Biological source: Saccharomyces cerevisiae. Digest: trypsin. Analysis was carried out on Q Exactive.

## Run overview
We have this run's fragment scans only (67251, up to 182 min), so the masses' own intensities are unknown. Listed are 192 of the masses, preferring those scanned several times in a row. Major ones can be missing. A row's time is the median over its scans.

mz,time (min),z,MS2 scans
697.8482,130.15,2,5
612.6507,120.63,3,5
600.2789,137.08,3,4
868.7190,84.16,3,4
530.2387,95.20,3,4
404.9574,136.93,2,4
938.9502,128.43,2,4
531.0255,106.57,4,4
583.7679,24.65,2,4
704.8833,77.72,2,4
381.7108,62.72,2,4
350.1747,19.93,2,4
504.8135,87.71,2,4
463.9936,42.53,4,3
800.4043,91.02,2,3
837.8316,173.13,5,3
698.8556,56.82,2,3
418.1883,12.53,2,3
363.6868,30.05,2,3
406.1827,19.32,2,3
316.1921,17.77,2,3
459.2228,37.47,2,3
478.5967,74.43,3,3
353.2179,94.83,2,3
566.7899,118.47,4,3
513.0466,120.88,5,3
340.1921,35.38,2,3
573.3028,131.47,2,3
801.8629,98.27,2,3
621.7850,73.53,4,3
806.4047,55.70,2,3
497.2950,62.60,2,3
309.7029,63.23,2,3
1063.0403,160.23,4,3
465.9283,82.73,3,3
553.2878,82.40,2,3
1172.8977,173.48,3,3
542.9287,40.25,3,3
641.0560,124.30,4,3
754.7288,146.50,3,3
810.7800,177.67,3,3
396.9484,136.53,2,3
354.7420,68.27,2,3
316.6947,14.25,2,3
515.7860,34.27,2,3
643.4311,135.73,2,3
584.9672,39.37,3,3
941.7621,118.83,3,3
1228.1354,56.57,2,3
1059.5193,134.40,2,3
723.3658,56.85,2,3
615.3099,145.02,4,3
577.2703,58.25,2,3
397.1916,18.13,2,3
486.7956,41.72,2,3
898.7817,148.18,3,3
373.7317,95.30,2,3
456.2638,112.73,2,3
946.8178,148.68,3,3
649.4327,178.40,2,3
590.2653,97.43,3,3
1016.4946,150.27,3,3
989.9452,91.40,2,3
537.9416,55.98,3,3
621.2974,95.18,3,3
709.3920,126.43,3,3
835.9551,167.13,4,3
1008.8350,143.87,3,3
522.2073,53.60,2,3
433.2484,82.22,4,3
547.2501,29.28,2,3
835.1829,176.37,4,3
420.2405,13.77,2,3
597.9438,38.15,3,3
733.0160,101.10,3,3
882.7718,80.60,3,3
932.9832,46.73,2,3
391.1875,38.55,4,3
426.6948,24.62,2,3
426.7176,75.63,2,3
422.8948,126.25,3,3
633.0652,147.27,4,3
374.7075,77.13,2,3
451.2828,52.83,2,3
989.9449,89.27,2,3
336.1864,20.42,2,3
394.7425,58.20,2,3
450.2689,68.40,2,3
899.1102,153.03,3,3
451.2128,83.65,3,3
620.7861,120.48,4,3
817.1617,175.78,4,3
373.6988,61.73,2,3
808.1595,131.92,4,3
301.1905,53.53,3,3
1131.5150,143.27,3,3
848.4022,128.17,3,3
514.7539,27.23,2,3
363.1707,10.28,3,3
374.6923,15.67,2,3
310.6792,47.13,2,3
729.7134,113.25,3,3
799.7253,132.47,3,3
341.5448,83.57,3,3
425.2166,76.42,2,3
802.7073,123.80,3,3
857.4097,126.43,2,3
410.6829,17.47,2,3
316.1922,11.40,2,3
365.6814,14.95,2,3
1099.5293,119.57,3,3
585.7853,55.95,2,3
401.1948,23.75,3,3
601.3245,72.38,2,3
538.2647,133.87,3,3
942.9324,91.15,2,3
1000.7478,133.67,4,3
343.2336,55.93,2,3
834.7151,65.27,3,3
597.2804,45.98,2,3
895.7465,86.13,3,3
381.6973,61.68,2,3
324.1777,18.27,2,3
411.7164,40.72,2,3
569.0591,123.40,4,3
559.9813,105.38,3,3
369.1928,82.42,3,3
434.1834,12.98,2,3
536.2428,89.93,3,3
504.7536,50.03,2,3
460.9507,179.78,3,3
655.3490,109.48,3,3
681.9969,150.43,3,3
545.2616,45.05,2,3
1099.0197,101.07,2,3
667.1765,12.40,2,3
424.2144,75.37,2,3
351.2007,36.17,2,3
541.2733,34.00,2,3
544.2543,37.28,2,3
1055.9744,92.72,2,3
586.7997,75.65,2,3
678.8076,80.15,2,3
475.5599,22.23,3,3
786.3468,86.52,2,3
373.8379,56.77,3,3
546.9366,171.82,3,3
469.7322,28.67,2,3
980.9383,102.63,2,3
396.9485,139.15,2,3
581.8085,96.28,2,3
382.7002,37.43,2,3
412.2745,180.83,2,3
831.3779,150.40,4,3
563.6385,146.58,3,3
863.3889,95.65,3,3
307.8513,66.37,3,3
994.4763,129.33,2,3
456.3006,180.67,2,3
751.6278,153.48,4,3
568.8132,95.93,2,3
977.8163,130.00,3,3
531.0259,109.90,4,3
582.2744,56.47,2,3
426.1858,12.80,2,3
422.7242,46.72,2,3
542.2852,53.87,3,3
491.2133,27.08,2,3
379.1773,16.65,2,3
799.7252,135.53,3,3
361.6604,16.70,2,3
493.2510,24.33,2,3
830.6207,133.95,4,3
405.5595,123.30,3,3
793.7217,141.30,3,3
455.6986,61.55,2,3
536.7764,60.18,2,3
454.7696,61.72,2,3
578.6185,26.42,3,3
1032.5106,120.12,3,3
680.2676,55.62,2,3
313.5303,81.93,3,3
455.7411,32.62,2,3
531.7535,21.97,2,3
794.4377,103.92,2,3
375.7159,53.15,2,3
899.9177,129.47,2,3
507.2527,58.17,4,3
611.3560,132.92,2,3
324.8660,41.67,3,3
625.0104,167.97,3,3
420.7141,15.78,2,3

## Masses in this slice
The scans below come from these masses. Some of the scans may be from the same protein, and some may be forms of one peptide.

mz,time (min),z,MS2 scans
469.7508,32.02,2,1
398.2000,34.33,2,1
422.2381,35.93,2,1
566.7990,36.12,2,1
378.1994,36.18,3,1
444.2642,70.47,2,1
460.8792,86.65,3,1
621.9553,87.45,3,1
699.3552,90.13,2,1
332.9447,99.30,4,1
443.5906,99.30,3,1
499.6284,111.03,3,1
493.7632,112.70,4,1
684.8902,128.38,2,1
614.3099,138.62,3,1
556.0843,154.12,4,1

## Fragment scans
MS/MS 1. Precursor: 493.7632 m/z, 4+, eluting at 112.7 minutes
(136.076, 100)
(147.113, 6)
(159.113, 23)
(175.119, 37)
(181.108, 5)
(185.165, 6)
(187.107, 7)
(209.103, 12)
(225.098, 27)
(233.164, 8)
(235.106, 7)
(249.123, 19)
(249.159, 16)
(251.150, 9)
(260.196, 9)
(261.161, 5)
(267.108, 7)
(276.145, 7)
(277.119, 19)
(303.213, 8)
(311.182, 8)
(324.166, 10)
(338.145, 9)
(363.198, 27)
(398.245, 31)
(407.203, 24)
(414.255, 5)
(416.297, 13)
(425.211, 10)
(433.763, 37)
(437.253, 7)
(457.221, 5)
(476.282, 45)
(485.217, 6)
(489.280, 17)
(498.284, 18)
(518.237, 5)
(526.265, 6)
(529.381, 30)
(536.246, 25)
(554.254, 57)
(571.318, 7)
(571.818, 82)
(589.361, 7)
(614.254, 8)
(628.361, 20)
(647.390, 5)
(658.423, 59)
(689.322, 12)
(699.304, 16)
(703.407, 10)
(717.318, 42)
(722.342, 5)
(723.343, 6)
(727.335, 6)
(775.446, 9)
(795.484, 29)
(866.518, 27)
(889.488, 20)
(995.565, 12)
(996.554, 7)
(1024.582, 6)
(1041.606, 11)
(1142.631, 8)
What each peak is:
immonium Y 136.076
y(9) 2+ 571.818
y(5) 658.423
b(5) 554.254
b(6) 717.318
y(7) 2+ 433.763
y(1) 175.119
y(6) 2+ 398.245
y(4) 529.381
y(6) 795.484
b(2) 225.098
y(7) 866.518
b(5)-H2O 536.246
b(4)-H2O 407.203
SV-CO internal 159.113
y(10) 2+ 628.361
FE internal 277.119
FE-CO internal 249.123
y(8) 2+ 498.284
y(8)-H2O 2+ 489.280
b(6)-H2O 699.304
y(3) 416.297
y(8) 995.565
a(6) 689.322
AH internal 209.103
b(4) 425.211
b(3) 324.166
EAH internal 338.145
IF-CO internal 233.164
y(9) 1142.631
y(2) 303.213
SV internal 187.107
HE internal 267.108
a(5) 526.265
IF internal 261.161
AH-CO internal 181.108
Top candidate: HSVTEYIFEAHEIIKR
Confidence in the match: 0.99
Close rivals: nothing close
From: Cell division control protein 53 (CDC53, Q12018)

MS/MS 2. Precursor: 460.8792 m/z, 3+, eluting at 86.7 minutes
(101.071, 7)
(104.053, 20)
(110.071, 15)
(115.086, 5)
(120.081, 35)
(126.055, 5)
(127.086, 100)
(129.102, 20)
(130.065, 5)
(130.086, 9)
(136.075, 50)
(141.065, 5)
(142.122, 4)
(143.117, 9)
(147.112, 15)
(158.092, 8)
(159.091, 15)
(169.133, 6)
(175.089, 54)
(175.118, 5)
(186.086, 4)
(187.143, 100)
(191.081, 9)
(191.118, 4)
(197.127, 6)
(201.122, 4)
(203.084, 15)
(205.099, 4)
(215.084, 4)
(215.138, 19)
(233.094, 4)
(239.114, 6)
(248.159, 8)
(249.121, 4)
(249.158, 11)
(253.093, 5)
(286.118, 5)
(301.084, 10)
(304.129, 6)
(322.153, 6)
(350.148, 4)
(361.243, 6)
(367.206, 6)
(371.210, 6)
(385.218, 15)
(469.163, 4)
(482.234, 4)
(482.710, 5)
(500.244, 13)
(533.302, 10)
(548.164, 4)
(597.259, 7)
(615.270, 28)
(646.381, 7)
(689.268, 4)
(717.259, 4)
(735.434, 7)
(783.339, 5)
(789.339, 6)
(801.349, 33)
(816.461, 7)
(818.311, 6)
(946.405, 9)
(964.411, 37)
What each peak is:
TI-CO internal 187.143
a(2) 175.089
immonium Y 136.075
y(7) 964.411
y(6) 801.349
y(5) 615.270
y(1)-H2O 129.102
immonium M 104.053
TI internal 215.138
immonium H 110.071
immonium W 159.091
b(2) 203.084
y(1) 147.112
y(3) 385.218
y(4) 500.244
y(7)-H2O 946.405
y(1)-NH3 130.086
y(2) 248.159
y(5)-H2O 597.259
y(3)-H2O 367.206
TI-H2O internal 197.127
YW-CO internal 322.153
HT internal 239.114
b(3) 304.129
y(6)-H2O 783.339
DH internal 253.093
y(7) 2+ 482.710
b(3)-H2O 286.118
MT-CO internal 205.099
YW internal 350.148
MT internal 233.094
y(4)-H2O 482.234
MT-H2O internal 215.084
DDHT internal 469.163
Top candidate: AMTIYWDDHTK
Confidence in the match: 0.99
Close rivals: nothing close
From: Cell division control protein 53 (CDC53, Q12018)

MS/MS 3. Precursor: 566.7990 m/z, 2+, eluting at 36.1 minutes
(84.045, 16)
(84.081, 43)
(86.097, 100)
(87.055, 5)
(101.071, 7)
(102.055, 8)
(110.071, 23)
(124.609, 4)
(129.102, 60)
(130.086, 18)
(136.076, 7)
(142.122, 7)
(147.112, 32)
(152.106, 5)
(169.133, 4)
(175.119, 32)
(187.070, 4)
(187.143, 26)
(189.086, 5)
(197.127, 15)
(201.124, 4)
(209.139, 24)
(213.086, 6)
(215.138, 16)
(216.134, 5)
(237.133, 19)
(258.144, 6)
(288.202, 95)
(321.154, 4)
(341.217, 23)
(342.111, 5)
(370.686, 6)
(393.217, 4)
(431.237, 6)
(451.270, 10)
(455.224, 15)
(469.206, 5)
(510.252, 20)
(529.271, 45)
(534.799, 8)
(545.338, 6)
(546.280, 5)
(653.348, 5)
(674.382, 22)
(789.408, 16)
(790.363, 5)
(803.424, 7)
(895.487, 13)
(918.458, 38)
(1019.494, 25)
What each peak is:
immonium L/I 86.097
y(1)-H2O 129.102
immonium K-NH3 84.081
y(7) 918.458
y(1) 147.112
a(2) 187.143
y(8) 1019.494
y(5) 674.382
y(8) 2+ 510.252
y(1)-NH3 130.086
immonium E-H2O 84.045
y(6) 789.408
b(2) 215.138
b(2)-H2O 197.127
immonium E 102.055
y(4) 545.338
y(2)-H2O 258.144
Top candidate: LTEDERIEK
Confidence in the match: 0.90
Close rivals: nothing close
From: Cell division control protein 53 (CDC53, Q12018)

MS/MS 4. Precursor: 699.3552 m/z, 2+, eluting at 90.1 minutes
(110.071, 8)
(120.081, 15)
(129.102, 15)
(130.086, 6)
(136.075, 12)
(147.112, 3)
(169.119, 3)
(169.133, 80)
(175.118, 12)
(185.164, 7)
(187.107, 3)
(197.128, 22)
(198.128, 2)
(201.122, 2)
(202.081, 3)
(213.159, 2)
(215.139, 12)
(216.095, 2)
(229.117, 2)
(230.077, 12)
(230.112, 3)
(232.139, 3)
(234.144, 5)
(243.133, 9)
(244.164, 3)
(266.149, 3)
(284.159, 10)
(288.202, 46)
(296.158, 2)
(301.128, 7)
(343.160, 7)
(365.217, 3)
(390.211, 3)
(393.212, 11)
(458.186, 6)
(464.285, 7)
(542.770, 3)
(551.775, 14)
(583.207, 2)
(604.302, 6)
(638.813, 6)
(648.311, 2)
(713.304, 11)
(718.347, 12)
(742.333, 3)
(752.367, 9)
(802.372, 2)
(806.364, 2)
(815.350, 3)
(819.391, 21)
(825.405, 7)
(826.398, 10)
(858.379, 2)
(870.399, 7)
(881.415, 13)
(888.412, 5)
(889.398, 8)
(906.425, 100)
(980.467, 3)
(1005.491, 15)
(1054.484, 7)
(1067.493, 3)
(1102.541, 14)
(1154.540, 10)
What each peak is:
y(8) 906.425
PV-CO internal 169.133
y(2) 288.202
PV internal 197.128
y(7) 819.391
y(9) 1005.491
y(10) 2+ 551.775
y(10) 1102.541
y(1) 175.118
y(6) 718.347
b(4) 393.212
PVS internal 284.159
y(8)-NH3 889.398
y(5) 604.302
y(8)-H2O 888.412
a(4) 365.217
VS internal 187.107
y(10)-H2O 2+ 542.770
NS internal 202.081
PVS-H2O internal 266.149
DL-CO internal 201.122
b(3) 296.158
DL internal 229.117
TN internal 216.095
y(7)-NH3 802.372
Top candidate: (pyro)-QALPVSTNNSDLR
Confidence in the match: 0.99
Close rivals: nothing close
From: tRNA (34-2'-O)-methyltransferase regulator RTT10 (RTT10, Q08924)

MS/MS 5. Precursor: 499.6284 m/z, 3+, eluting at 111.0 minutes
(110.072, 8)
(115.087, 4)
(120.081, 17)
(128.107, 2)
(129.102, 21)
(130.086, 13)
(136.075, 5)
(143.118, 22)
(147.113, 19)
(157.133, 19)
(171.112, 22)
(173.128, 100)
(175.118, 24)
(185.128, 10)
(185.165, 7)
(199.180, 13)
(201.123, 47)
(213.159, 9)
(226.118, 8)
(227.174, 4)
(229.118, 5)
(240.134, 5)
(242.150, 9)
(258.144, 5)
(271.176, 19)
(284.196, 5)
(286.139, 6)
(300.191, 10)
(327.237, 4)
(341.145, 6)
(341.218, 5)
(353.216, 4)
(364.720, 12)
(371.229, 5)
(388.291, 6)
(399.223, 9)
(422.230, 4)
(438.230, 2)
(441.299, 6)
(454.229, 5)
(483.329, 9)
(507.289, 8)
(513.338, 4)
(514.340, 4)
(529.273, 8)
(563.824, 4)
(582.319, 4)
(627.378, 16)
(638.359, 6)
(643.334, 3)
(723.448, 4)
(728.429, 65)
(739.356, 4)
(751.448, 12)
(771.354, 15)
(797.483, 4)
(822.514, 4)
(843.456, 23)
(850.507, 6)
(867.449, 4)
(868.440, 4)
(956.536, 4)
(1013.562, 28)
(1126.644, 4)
What each peak is:
a(2) 173.128
y(6) 728.429
b(2) 201.123
y(9) 1013.562
y(7) 843.456
VA internal 171.112
VA-CO internal 143.118
y(1)-H2O 129.102
AL-CO internal 157.133
y(1) 147.113
y(1)-NH3 130.086
y(6) 2+ 364.720
b(3) 300.191
AL internal 185.128
LGID internal 399.223
LV internal 213.159
ALG internal 242.150
y(9) 2+ 507.289
PQ internal 226.118
LV-CO internal 185.165
GID internal 286.139
y(3) 388.291
DPQ internal 341.145
VALG internal 341.218
b(4) 371.229
LVA internal 284.196
ID internal 229.118
IDPQ internal 454.229
y(10) 1126.644
y(7) 2+ 422.230
y(10) 2+ 563.824
y(8) 956.536
b(4)-H2O 353.216
Top candidate: SLVALGIDPQDLKK
Confidence in the match: 0.99
Close rivals: nothing close
From: Cell division control protein 53 (CDC53, Q12018)

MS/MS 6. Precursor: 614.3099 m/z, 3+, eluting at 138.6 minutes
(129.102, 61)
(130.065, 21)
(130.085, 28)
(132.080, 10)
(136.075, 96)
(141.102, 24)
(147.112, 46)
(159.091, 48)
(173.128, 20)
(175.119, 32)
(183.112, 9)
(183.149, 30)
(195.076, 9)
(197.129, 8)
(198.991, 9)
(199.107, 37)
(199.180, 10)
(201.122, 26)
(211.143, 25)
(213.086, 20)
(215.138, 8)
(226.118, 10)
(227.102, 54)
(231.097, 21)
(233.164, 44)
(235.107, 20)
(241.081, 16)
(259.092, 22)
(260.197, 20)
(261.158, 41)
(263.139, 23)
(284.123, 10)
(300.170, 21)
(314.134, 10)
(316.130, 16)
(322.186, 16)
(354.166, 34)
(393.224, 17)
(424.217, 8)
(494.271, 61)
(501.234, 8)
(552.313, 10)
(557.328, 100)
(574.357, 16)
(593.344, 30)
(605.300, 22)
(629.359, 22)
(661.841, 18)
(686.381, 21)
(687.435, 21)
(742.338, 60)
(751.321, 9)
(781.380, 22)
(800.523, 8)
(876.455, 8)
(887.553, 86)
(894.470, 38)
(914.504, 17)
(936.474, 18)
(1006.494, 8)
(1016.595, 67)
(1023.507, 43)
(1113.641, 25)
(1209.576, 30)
What each peak is:
immonium Y 136.075
y(1)-H2O 129.102
immonium W 159.091
y(1) 147.112
y(8) 1023.507
y(2) 261.158
y(7) 894.470
b(3)-H2O 354.166
y(9) 1209.576
y(1)-NH3 130.085
y(6) 781.380
y(9) 2+ 605.300
b(2) 259.092
a(2) 231.097
y(10) 2+ 661.841
b(2)-H2O 241.081
y(4) 552.313
y(3) 424.217
y(7)-H2O 876.455
y(8)-NH3 1006.494
b(4)-H2O 501.234
Top candidate: EELFLWELNDKYNK
Confidence in the match: 0.99
Close rivals: nothing close
From: tRNA (34-2'-O)-methyltransferase regulator RTT10 (RTT10, Q08924)

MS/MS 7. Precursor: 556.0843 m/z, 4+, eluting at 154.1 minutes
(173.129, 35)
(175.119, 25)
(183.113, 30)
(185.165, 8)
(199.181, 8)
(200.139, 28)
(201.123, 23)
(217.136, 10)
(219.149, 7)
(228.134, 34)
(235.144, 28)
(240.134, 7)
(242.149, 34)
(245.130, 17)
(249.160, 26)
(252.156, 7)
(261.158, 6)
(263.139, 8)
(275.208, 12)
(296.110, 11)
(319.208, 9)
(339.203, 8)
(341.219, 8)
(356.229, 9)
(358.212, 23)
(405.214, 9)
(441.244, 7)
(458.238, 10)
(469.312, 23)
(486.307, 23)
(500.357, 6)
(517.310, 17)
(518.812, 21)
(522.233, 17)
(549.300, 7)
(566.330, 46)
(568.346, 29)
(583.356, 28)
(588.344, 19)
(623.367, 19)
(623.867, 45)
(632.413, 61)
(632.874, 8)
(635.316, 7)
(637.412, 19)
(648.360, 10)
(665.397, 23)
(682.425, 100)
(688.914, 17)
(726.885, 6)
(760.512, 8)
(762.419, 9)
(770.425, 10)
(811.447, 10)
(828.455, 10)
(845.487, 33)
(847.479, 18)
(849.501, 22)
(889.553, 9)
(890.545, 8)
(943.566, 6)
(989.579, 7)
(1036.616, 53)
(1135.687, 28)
What each peak is:
b(6) 682.425
y(5) 632.413
y(8) 1036.616
b(5)-NH3 566.330
y(10)-NH3 2+ 623.867
LN internal 228.134
IQ internal 242.149
b(7) 845.487
y(9) 2+ 568.346
LN-CO internal 200.139
VY-CO internal 235.144
y(9) 1135.687
b(5) 583.356
b(6)-NH3 665.397
b(4) 469.312
PFL internal 358.212
KPFL internal 486.307
y(8) 2+ 518.812
y(10)-H2O 2+ 623.367
y(11) 2+ 688.914
PF internal 245.130
y(2) 275.208
b(7)-NH3 828.455
b(3) 356.229
y(7) 889.553
YIQ internal 405.214
LNL internal 341.219
VY internal 263.139
b(3)-NH3 339.203
y(6) 760.512
NLNV internal 441.244
FL internal 261.158
Top candidate: KLNLNVYIQVFEKPFLKK
Confidence in the match: 0.99
Close rivals: nothing close
From: Cell division control protein 53 (CDC53, Q12018)

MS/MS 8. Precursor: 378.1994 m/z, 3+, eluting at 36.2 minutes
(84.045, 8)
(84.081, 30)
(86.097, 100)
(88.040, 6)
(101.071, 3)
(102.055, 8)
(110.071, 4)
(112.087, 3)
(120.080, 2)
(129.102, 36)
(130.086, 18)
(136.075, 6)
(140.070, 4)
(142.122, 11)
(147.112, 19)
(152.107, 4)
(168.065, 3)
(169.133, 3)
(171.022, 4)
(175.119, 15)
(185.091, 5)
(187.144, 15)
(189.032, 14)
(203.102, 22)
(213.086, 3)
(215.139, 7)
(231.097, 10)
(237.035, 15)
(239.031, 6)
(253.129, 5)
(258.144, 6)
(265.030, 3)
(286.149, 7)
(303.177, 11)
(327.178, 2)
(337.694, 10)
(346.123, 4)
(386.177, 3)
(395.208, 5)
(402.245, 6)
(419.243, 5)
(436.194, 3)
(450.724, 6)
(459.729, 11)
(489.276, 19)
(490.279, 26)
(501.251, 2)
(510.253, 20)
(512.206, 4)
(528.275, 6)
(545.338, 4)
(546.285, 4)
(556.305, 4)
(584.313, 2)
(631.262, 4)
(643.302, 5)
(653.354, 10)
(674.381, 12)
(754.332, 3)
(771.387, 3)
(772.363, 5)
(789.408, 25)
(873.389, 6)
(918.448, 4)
Same neutral mass as scan 3, at another charge and at about the same time. Shared peaks include scan 3's b(2), y(1), y(4), y(5), y(6), y(7) and y(8) 2+.
What each peak is:
immonium L/I 86.097
y(1)-H2O 129.102
immonium K-NH3 84.081
y(6) 789.408
TE-CO internal 203.102
y(8) 2+ 510.253
y(1) 147.112
y(1)-NH3 130.086
a(2) 187.144
y(5) 674.381
y(7) 2+ 459.729
TE internal 231.097
y(5) 2+ 337.694
immonium E 102.055
immonium E-H2O 84.045
ER internal 286.149
b(2) 215.139
immonium D 88.040
y(2)-H2O 258.144
ERIE internal 528.275
y(7)-H2O 2+ 450.724
y(6) 2+ 395.208
TED internal 346.123
y(7) 918.448
y(4) 545.338
TE-H2O internal 213.086
immonium R-NH3 112.087
y(8)-H2O 2+ 501.251
Top candidate: LTEDERIEK
Confidence in the match: 0.99
Close rivals: nothing close
From: Cell division control protein 53 (CDC53, Q12018)

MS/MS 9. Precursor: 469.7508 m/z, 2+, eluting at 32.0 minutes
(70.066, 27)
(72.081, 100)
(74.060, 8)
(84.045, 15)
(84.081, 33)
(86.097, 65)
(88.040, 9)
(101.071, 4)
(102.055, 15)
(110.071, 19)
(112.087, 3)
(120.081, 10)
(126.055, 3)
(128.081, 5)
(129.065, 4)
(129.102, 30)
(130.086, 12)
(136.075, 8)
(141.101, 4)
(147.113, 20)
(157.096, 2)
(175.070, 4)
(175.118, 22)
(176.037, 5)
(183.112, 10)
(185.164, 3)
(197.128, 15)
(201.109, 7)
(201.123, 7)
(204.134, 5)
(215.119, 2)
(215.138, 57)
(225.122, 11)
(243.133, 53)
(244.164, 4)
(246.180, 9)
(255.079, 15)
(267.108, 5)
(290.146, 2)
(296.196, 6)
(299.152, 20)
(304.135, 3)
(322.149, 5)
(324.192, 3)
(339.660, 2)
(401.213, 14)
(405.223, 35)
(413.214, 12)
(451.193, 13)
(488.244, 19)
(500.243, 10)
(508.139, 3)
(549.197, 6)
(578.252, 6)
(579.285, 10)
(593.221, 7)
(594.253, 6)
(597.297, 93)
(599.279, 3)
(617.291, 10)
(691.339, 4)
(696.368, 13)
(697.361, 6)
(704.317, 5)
What each peak is:
immonium V 72.081
y(5) 597.297
immonium L/I 86.097
a(2) 215.138
b(2) 243.133
immonium K-NH3 84.081
y(1)-H2O 129.102
immonium P 70.066
y(5) 2+ 299.152
y(1) 147.113
immonium H 110.071
immonium E-H2O 84.045
a(1) 102.055
VP internal 197.128
y(6) 696.368
PSHE internal 451.193
y(3) 413.214
y(1)-NH3 130.086
b(2)-H2O 225.122
y(5)-H2O 579.285
y(4) 500.243
PSH internal 322.149
HE internal 267.108
b(3)-H2O 324.192
y(5)-H2O 2+ 290.146
Top candidate: ELVPSHEK
Confidence in the match: 0.99
Close rivals: nothing close
From: Cell division control protein 53 (CDC53, Q12018)

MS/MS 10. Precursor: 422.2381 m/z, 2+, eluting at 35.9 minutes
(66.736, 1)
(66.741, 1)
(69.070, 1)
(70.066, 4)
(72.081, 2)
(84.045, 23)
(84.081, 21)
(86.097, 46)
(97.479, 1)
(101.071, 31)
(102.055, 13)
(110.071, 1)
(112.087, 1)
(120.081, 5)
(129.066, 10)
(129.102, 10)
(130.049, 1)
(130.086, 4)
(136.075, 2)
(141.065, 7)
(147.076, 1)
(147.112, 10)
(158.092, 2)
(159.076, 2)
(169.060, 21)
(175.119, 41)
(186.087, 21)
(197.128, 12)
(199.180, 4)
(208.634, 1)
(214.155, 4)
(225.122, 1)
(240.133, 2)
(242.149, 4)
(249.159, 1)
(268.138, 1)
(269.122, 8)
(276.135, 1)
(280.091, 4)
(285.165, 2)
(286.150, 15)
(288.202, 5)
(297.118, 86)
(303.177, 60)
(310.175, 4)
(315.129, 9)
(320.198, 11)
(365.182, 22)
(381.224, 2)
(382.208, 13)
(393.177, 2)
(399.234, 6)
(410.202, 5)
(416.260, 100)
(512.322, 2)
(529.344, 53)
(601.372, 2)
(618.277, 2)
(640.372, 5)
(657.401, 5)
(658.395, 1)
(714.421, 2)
What each peak is:
y(3) 416.260
b(3)-H2O 297.118
y(2) 303.177
y(4) 529.344
immonium L/I 86.097
y(1) 175.119
immonium Q 101.071
immonium E-H2O 84.045
GQ internal 186.087
b(2)-H2O 169.060
y(2)-NH3 286.150
a(1) 102.055
b(3) 315.129
y(3)-NH3 399.234
b(4)-H2O 410.202
y(5)-NH3 640.372
y(5) 657.401
QI-CO internal 214.155
QI internal 242.149
y(2)-H2O 285.165
y(1)-NH3 158.092
y(6) 714.421
y(4)-NH3 512.322
a(2) 159.076
immonium R-NH3 112.087
Top candidate: EGQIIQR
Confidence in the match: 0.99
Close rivals: nothing close
From: Cell division control protein 53 (CDC53, Q12018)

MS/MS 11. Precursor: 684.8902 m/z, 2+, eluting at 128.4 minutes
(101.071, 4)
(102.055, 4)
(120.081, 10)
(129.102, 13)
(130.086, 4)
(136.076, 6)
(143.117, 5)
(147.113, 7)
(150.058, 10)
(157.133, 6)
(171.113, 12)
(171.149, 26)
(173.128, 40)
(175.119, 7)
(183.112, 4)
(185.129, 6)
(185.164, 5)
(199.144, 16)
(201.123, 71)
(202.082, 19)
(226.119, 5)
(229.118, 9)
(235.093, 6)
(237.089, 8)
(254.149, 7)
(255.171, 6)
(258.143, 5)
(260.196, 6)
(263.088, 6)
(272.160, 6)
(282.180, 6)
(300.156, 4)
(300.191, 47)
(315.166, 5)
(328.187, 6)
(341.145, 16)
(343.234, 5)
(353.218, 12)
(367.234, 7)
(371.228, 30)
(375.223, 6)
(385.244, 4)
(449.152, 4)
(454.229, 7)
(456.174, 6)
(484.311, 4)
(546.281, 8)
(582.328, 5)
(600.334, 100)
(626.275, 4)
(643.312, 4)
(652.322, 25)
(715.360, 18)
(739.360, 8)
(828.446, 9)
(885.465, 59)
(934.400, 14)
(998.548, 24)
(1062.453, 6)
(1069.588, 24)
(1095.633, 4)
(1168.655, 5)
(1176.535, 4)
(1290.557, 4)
Compared with scan 5, the neutral mass is about 128.10 Da lighter. The peaks in common include scan 5's b(2), b(3), b(4) and y(1). Moved by the same mass: that scan's y(3) to 260.196 (y(2) here), y(6) to 600.334 (y(5) here), y(7) to 715.360 (y(6) here), y(8) to 828.446 (y(7) here), y(9) to 885.465 (y(8) here).
What each peak is:
y(5) 600.334
b(2) 201.123
y(8) 885.465
b(3) 300.191
a(2) 173.128
b(4) 371.228
y(10) 1069.588
y(9) 998.548
y(6) 715.360
DPQ internal 341.145
y(1)-H2O 129.102
VA internal 171.113
b(4)-H2O 353.218
ID internal 229.118
y(7) 828.446
IDPQ internal 454.229
y(1) 147.113
b(3)-H2O 282.180
y(2) 260.196
AL-CO internal 157.133
y(3) 375.223
DPQD internal 456.174
AL internal 185.129
y(11) 1168.655
VA-CO internal 143.117
y(5)-H2O 582.328
a(4) 343.234
PQ internal 226.119
b(2)-H2O 183.112
immonium Q 101.071
y(1)-NH3 130.086
b(5) 484.311
Top candidate: SLVALGIDPQDLK
Confidence in the match: 0.99
Close rivals: nothing close
From: Cell division control protein 53 (CDC53, Q12018)

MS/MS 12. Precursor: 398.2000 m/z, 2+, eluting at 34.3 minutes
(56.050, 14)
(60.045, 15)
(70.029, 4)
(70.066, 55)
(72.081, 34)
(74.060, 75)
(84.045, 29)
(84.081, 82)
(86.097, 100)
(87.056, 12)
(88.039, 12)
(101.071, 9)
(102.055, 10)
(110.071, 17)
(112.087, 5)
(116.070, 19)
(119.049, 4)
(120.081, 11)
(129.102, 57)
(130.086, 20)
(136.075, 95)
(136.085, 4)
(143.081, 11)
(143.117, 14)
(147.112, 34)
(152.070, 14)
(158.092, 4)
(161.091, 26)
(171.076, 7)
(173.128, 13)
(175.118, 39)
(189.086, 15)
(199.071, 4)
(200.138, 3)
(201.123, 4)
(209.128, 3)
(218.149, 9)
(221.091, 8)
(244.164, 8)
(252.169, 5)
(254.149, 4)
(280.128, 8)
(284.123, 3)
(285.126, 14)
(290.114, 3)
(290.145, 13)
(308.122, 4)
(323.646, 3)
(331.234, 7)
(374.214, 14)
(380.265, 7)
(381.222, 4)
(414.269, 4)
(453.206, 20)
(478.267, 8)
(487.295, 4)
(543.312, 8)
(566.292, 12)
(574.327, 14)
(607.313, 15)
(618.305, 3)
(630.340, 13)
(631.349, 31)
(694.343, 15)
What each peak is:
immonium L/I 86.097
immonium K-NH3 84.081
a(1) 74.060
y(1)-H2O 129.102
y(1) 147.112
immonium E-H2O 84.045
a(2) 161.091
y(1)-NH3 130.086
b(2) 189.086
y(6) 694.343
y(5) 607.313
immonium S 60.045
y(6)-CH4SO 630.340
immonium E 102.055
y(2) 218.149
y(5)-CH4SO 543.312
y(4) 478.267
y(3) 331.234
b(2)-H2O 171.076
y(2)-NH3 201.123
y(4)-CH4SO 414.269
y(2)-H2O 200.138
Top candidate: TSEM(ox)LAK
Confidence in the match: 0.99
Close rivals: nothing close
From: Cell division control protein 53 (CDC53, Q12018)
Probably mixed in: YGSLAQR (2+, m/z 397.71): y(1) 175.118, b(2) 221.091, b(3) 308.122, y(3) 374.214, y(4) 487.295, y(5) 574.327, y(6) 631.349

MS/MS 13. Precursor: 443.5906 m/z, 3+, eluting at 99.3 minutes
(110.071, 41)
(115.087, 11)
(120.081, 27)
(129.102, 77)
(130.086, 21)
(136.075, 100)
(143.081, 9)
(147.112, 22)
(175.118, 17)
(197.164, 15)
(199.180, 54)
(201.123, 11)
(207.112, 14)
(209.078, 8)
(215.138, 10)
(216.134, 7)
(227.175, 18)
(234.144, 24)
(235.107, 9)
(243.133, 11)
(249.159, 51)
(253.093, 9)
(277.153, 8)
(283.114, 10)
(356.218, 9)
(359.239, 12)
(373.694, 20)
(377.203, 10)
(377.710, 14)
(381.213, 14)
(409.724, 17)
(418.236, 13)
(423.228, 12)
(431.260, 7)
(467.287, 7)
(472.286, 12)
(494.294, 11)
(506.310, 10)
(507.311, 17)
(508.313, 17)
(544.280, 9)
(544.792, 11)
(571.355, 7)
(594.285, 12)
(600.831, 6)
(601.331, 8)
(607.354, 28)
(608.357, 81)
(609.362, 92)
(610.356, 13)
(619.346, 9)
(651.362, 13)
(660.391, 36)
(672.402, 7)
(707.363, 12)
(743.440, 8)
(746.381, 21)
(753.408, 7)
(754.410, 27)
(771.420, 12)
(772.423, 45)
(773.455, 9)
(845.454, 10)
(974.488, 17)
What each peak is:
y(1)-H2O 129.102
immonium H 110.071
immonium F 120.081
y(2) 234.144
y(1) 147.112
y(6) 746.381
y(1)-NH3 130.086
y(6) 2+ 373.694
y(8) 974.488
b(7)-NH3 2+ 409.724
y(3) 381.213
b(7) 2+ 418.236
y(7) 2+ 423.228
y(4) 494.294
y(7) 845.454
LLE internal 356.218
y(10) 2+ iso1 601.331
y(2)-H2O 216.134
b(4)-NH3 467.287
y(10) 2+ 600.831
Top candidate: KLLEVHDIFSK
Confidence in the match: 0.99
Close rivals: nothing close
From: Cell division control protein 53 (CDC53, Q12018)

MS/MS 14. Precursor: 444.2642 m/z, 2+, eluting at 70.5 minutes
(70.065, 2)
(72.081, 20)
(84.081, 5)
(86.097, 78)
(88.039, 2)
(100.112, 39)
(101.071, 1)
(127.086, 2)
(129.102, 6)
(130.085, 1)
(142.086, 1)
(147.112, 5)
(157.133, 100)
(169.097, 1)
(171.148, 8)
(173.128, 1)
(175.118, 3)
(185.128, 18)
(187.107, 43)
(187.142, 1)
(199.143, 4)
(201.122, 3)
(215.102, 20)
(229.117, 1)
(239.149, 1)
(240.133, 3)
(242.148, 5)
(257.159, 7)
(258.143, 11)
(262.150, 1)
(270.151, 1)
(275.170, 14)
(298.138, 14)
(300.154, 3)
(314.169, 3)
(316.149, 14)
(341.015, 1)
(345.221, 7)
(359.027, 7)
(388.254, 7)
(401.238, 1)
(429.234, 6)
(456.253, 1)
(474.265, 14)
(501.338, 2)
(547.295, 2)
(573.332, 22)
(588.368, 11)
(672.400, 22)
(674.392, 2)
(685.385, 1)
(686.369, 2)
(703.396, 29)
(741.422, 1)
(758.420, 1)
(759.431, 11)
What each peak is:
a(2) 157.133
immonium L/I 86.097
y(6) 703.396
b(2) 185.128
IDS internal 316.149
y(2) 275.170
IDS-H2O internal 298.138
y(5) 588.368
y(2)-NH3 258.143
y(2)-H2O 257.159
y(3) 388.254
IDSL internal 429.234
y(1)-H2O 129.102
immonium K-NH3 84.081
y(1) 147.112
IQ internal 242.148
b(3) 300.154
SL internal 201.122
y(4) 501.338
immonium D 88.039
y(6)-NH3 686.369
ID internal 229.117
immonium Q 101.071
SL-CO internal 173.128
y(6)-H2O 685.385
y(1)-NH3 130.085
Top candidate: AIDSLIQK
Confidence in the match: 0.99
Close rivals: nothing close
From: Cell division control protein 53 (CDC53, Q12018)

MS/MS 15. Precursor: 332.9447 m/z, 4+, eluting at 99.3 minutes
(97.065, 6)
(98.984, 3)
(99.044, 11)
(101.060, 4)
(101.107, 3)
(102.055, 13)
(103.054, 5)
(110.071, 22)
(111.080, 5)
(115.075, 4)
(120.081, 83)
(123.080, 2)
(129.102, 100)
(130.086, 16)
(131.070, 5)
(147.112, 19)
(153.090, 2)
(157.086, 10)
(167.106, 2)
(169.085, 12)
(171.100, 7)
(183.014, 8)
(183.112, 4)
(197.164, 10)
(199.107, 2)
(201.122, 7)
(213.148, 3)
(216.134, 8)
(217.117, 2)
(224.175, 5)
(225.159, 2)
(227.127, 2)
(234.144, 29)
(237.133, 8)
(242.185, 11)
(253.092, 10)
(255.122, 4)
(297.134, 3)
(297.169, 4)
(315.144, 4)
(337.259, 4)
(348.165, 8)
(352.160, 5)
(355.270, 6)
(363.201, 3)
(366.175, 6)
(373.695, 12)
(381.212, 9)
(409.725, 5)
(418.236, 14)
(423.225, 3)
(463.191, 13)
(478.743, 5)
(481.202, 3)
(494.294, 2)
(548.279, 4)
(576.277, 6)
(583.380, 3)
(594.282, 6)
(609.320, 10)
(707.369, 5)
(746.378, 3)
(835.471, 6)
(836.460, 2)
The same neutral mass as scan 13, at another charge and at about the same time. Shared peaks include scan 13's b(7) 2+, y(1), y(2), y(3), y(4), y(6), y(6) 2+ and y(7) 2+.
What each peak is:
y(1)-H2O 129.102
immonium F 120.081
y(2) 234.144
immonium H 110.071
y(1) 147.112
y(1)-NH3 130.086
b(7) 2+ 418.236
immonium E 102.055
y(6) 2+ 373.695
b(2) 242.185
HD internal 253.092
y(5) 609.320
y(3) 381.212
EVH-H2O internal 348.165
y(2)-H2O 216.134
VH internal 237.133
b(3) 355.270
b(7) 835.471
EVH internal 366.175
VHD internal 352.160
b(7)-NH3 2+ 409.725
y(8)-H2O 2+ 478.743
b(2)-H2O 224.175
b(3)-H2O 337.259
a(1) 101.107
EVHD internal 481.202
y(9) 3+ 363.201
y(6) 746.378
b(5) 583.380
y(7) 2+ 423.225
y(4) 494.294
b(2)-NH3 225.159
y(2)-NH3 217.117
Top candidate: KLLEVHDIFSK
Confidence in the match: 0.99
Close rivals: nothing close
From: Cell division control protein 53 (CDC53, Q12018)

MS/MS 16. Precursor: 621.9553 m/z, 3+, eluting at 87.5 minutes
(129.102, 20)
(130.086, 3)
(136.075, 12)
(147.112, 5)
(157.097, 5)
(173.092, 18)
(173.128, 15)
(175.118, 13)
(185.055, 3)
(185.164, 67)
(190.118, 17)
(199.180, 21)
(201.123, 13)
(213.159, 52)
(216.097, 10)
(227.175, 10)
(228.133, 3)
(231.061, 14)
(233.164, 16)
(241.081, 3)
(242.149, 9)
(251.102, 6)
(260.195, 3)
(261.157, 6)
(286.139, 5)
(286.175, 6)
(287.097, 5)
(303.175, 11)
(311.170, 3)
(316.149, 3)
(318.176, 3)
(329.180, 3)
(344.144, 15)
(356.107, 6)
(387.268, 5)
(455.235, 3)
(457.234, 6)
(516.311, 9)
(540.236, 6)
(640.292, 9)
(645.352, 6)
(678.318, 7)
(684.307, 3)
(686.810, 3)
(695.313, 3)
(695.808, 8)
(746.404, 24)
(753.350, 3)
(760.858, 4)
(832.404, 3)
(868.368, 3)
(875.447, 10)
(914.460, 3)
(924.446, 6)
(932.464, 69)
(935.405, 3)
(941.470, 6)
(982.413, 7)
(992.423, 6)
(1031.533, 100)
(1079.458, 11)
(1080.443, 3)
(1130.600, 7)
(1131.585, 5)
What each peak is:
y(1)-H2O 129.102
b(3) 344.144
b(2) 231.061
y(11) 1079.458
y(13) 2+ 640.292
y(14)-NH3 2+ 695.808
y(10) 992.423
y(2) 261.157
y(11) 2+ 540.236
b(4) 457.234
y(1) 147.112
y(15) 2+ 760.858
y(9) 935.405
a(3) 316.149
y(14)-H2O 2+ 695.313
y(6) 684.307
y(3) 318.176
y(4) 455.235
y(1)-NH3 130.086
Top candidate: N(deam)DILQSLSGGGHDNHGNK
Confidence in the match: 0.98
Close rivals: nothing close
From: Cell division control protein 53 (CDC53, Q12018)

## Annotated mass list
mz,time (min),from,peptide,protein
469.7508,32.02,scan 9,ELVPSHEK,CDC53
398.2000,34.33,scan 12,TSEM(ox)LAK,CDC53
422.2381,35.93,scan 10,EGQIIQR,CDC53
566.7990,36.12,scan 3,LTEDERIEK,CDC53
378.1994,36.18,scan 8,LTEDERIEK,CDC53
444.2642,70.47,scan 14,AIDSLIQK,CDC53
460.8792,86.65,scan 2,AMTIYWDDHTK,CDC53
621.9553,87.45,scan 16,N(deam)DILQSLSGGGHDNHGNK,CDC53
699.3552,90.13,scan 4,(pyro)-QALPVSTNNSDLR,RTT10
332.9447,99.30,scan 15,KLLEVHDIFSK,CDC53
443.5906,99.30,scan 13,KLLEVHDIFSK,CDC53
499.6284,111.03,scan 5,SLVALGIDPQDLKK,CDC53
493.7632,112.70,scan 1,HSVTEYIFEAHEIIKR,CDC53
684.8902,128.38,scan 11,SLVALGIDPQDLK,CDC53
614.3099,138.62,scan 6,EELFLWELNDKYNK,RTT10
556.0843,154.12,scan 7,KLNLNVYIQVFEKPFLKK,CDC53

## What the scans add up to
- Scans 1, 2, 3, 5, 7, 8, 9, 10, 11, 12, 13, 14, 15 and 16: 12 peptides of Cell division control protein 53 (CDC53, Q12018). These scans cover residues 186-192, 201-231, 247-262, 266-276, 382-392, 435-441, 578-585, 710-727, 733-741 and 792-799 of its 815 residues.
- Scans 4 and 6: 2 peptides of tRNA (34-2'-O)-methyltransferase regulator RTT10 (RTT10, Q08924). These scans cover residues 732-745 and 753-765 of its 1013 residues.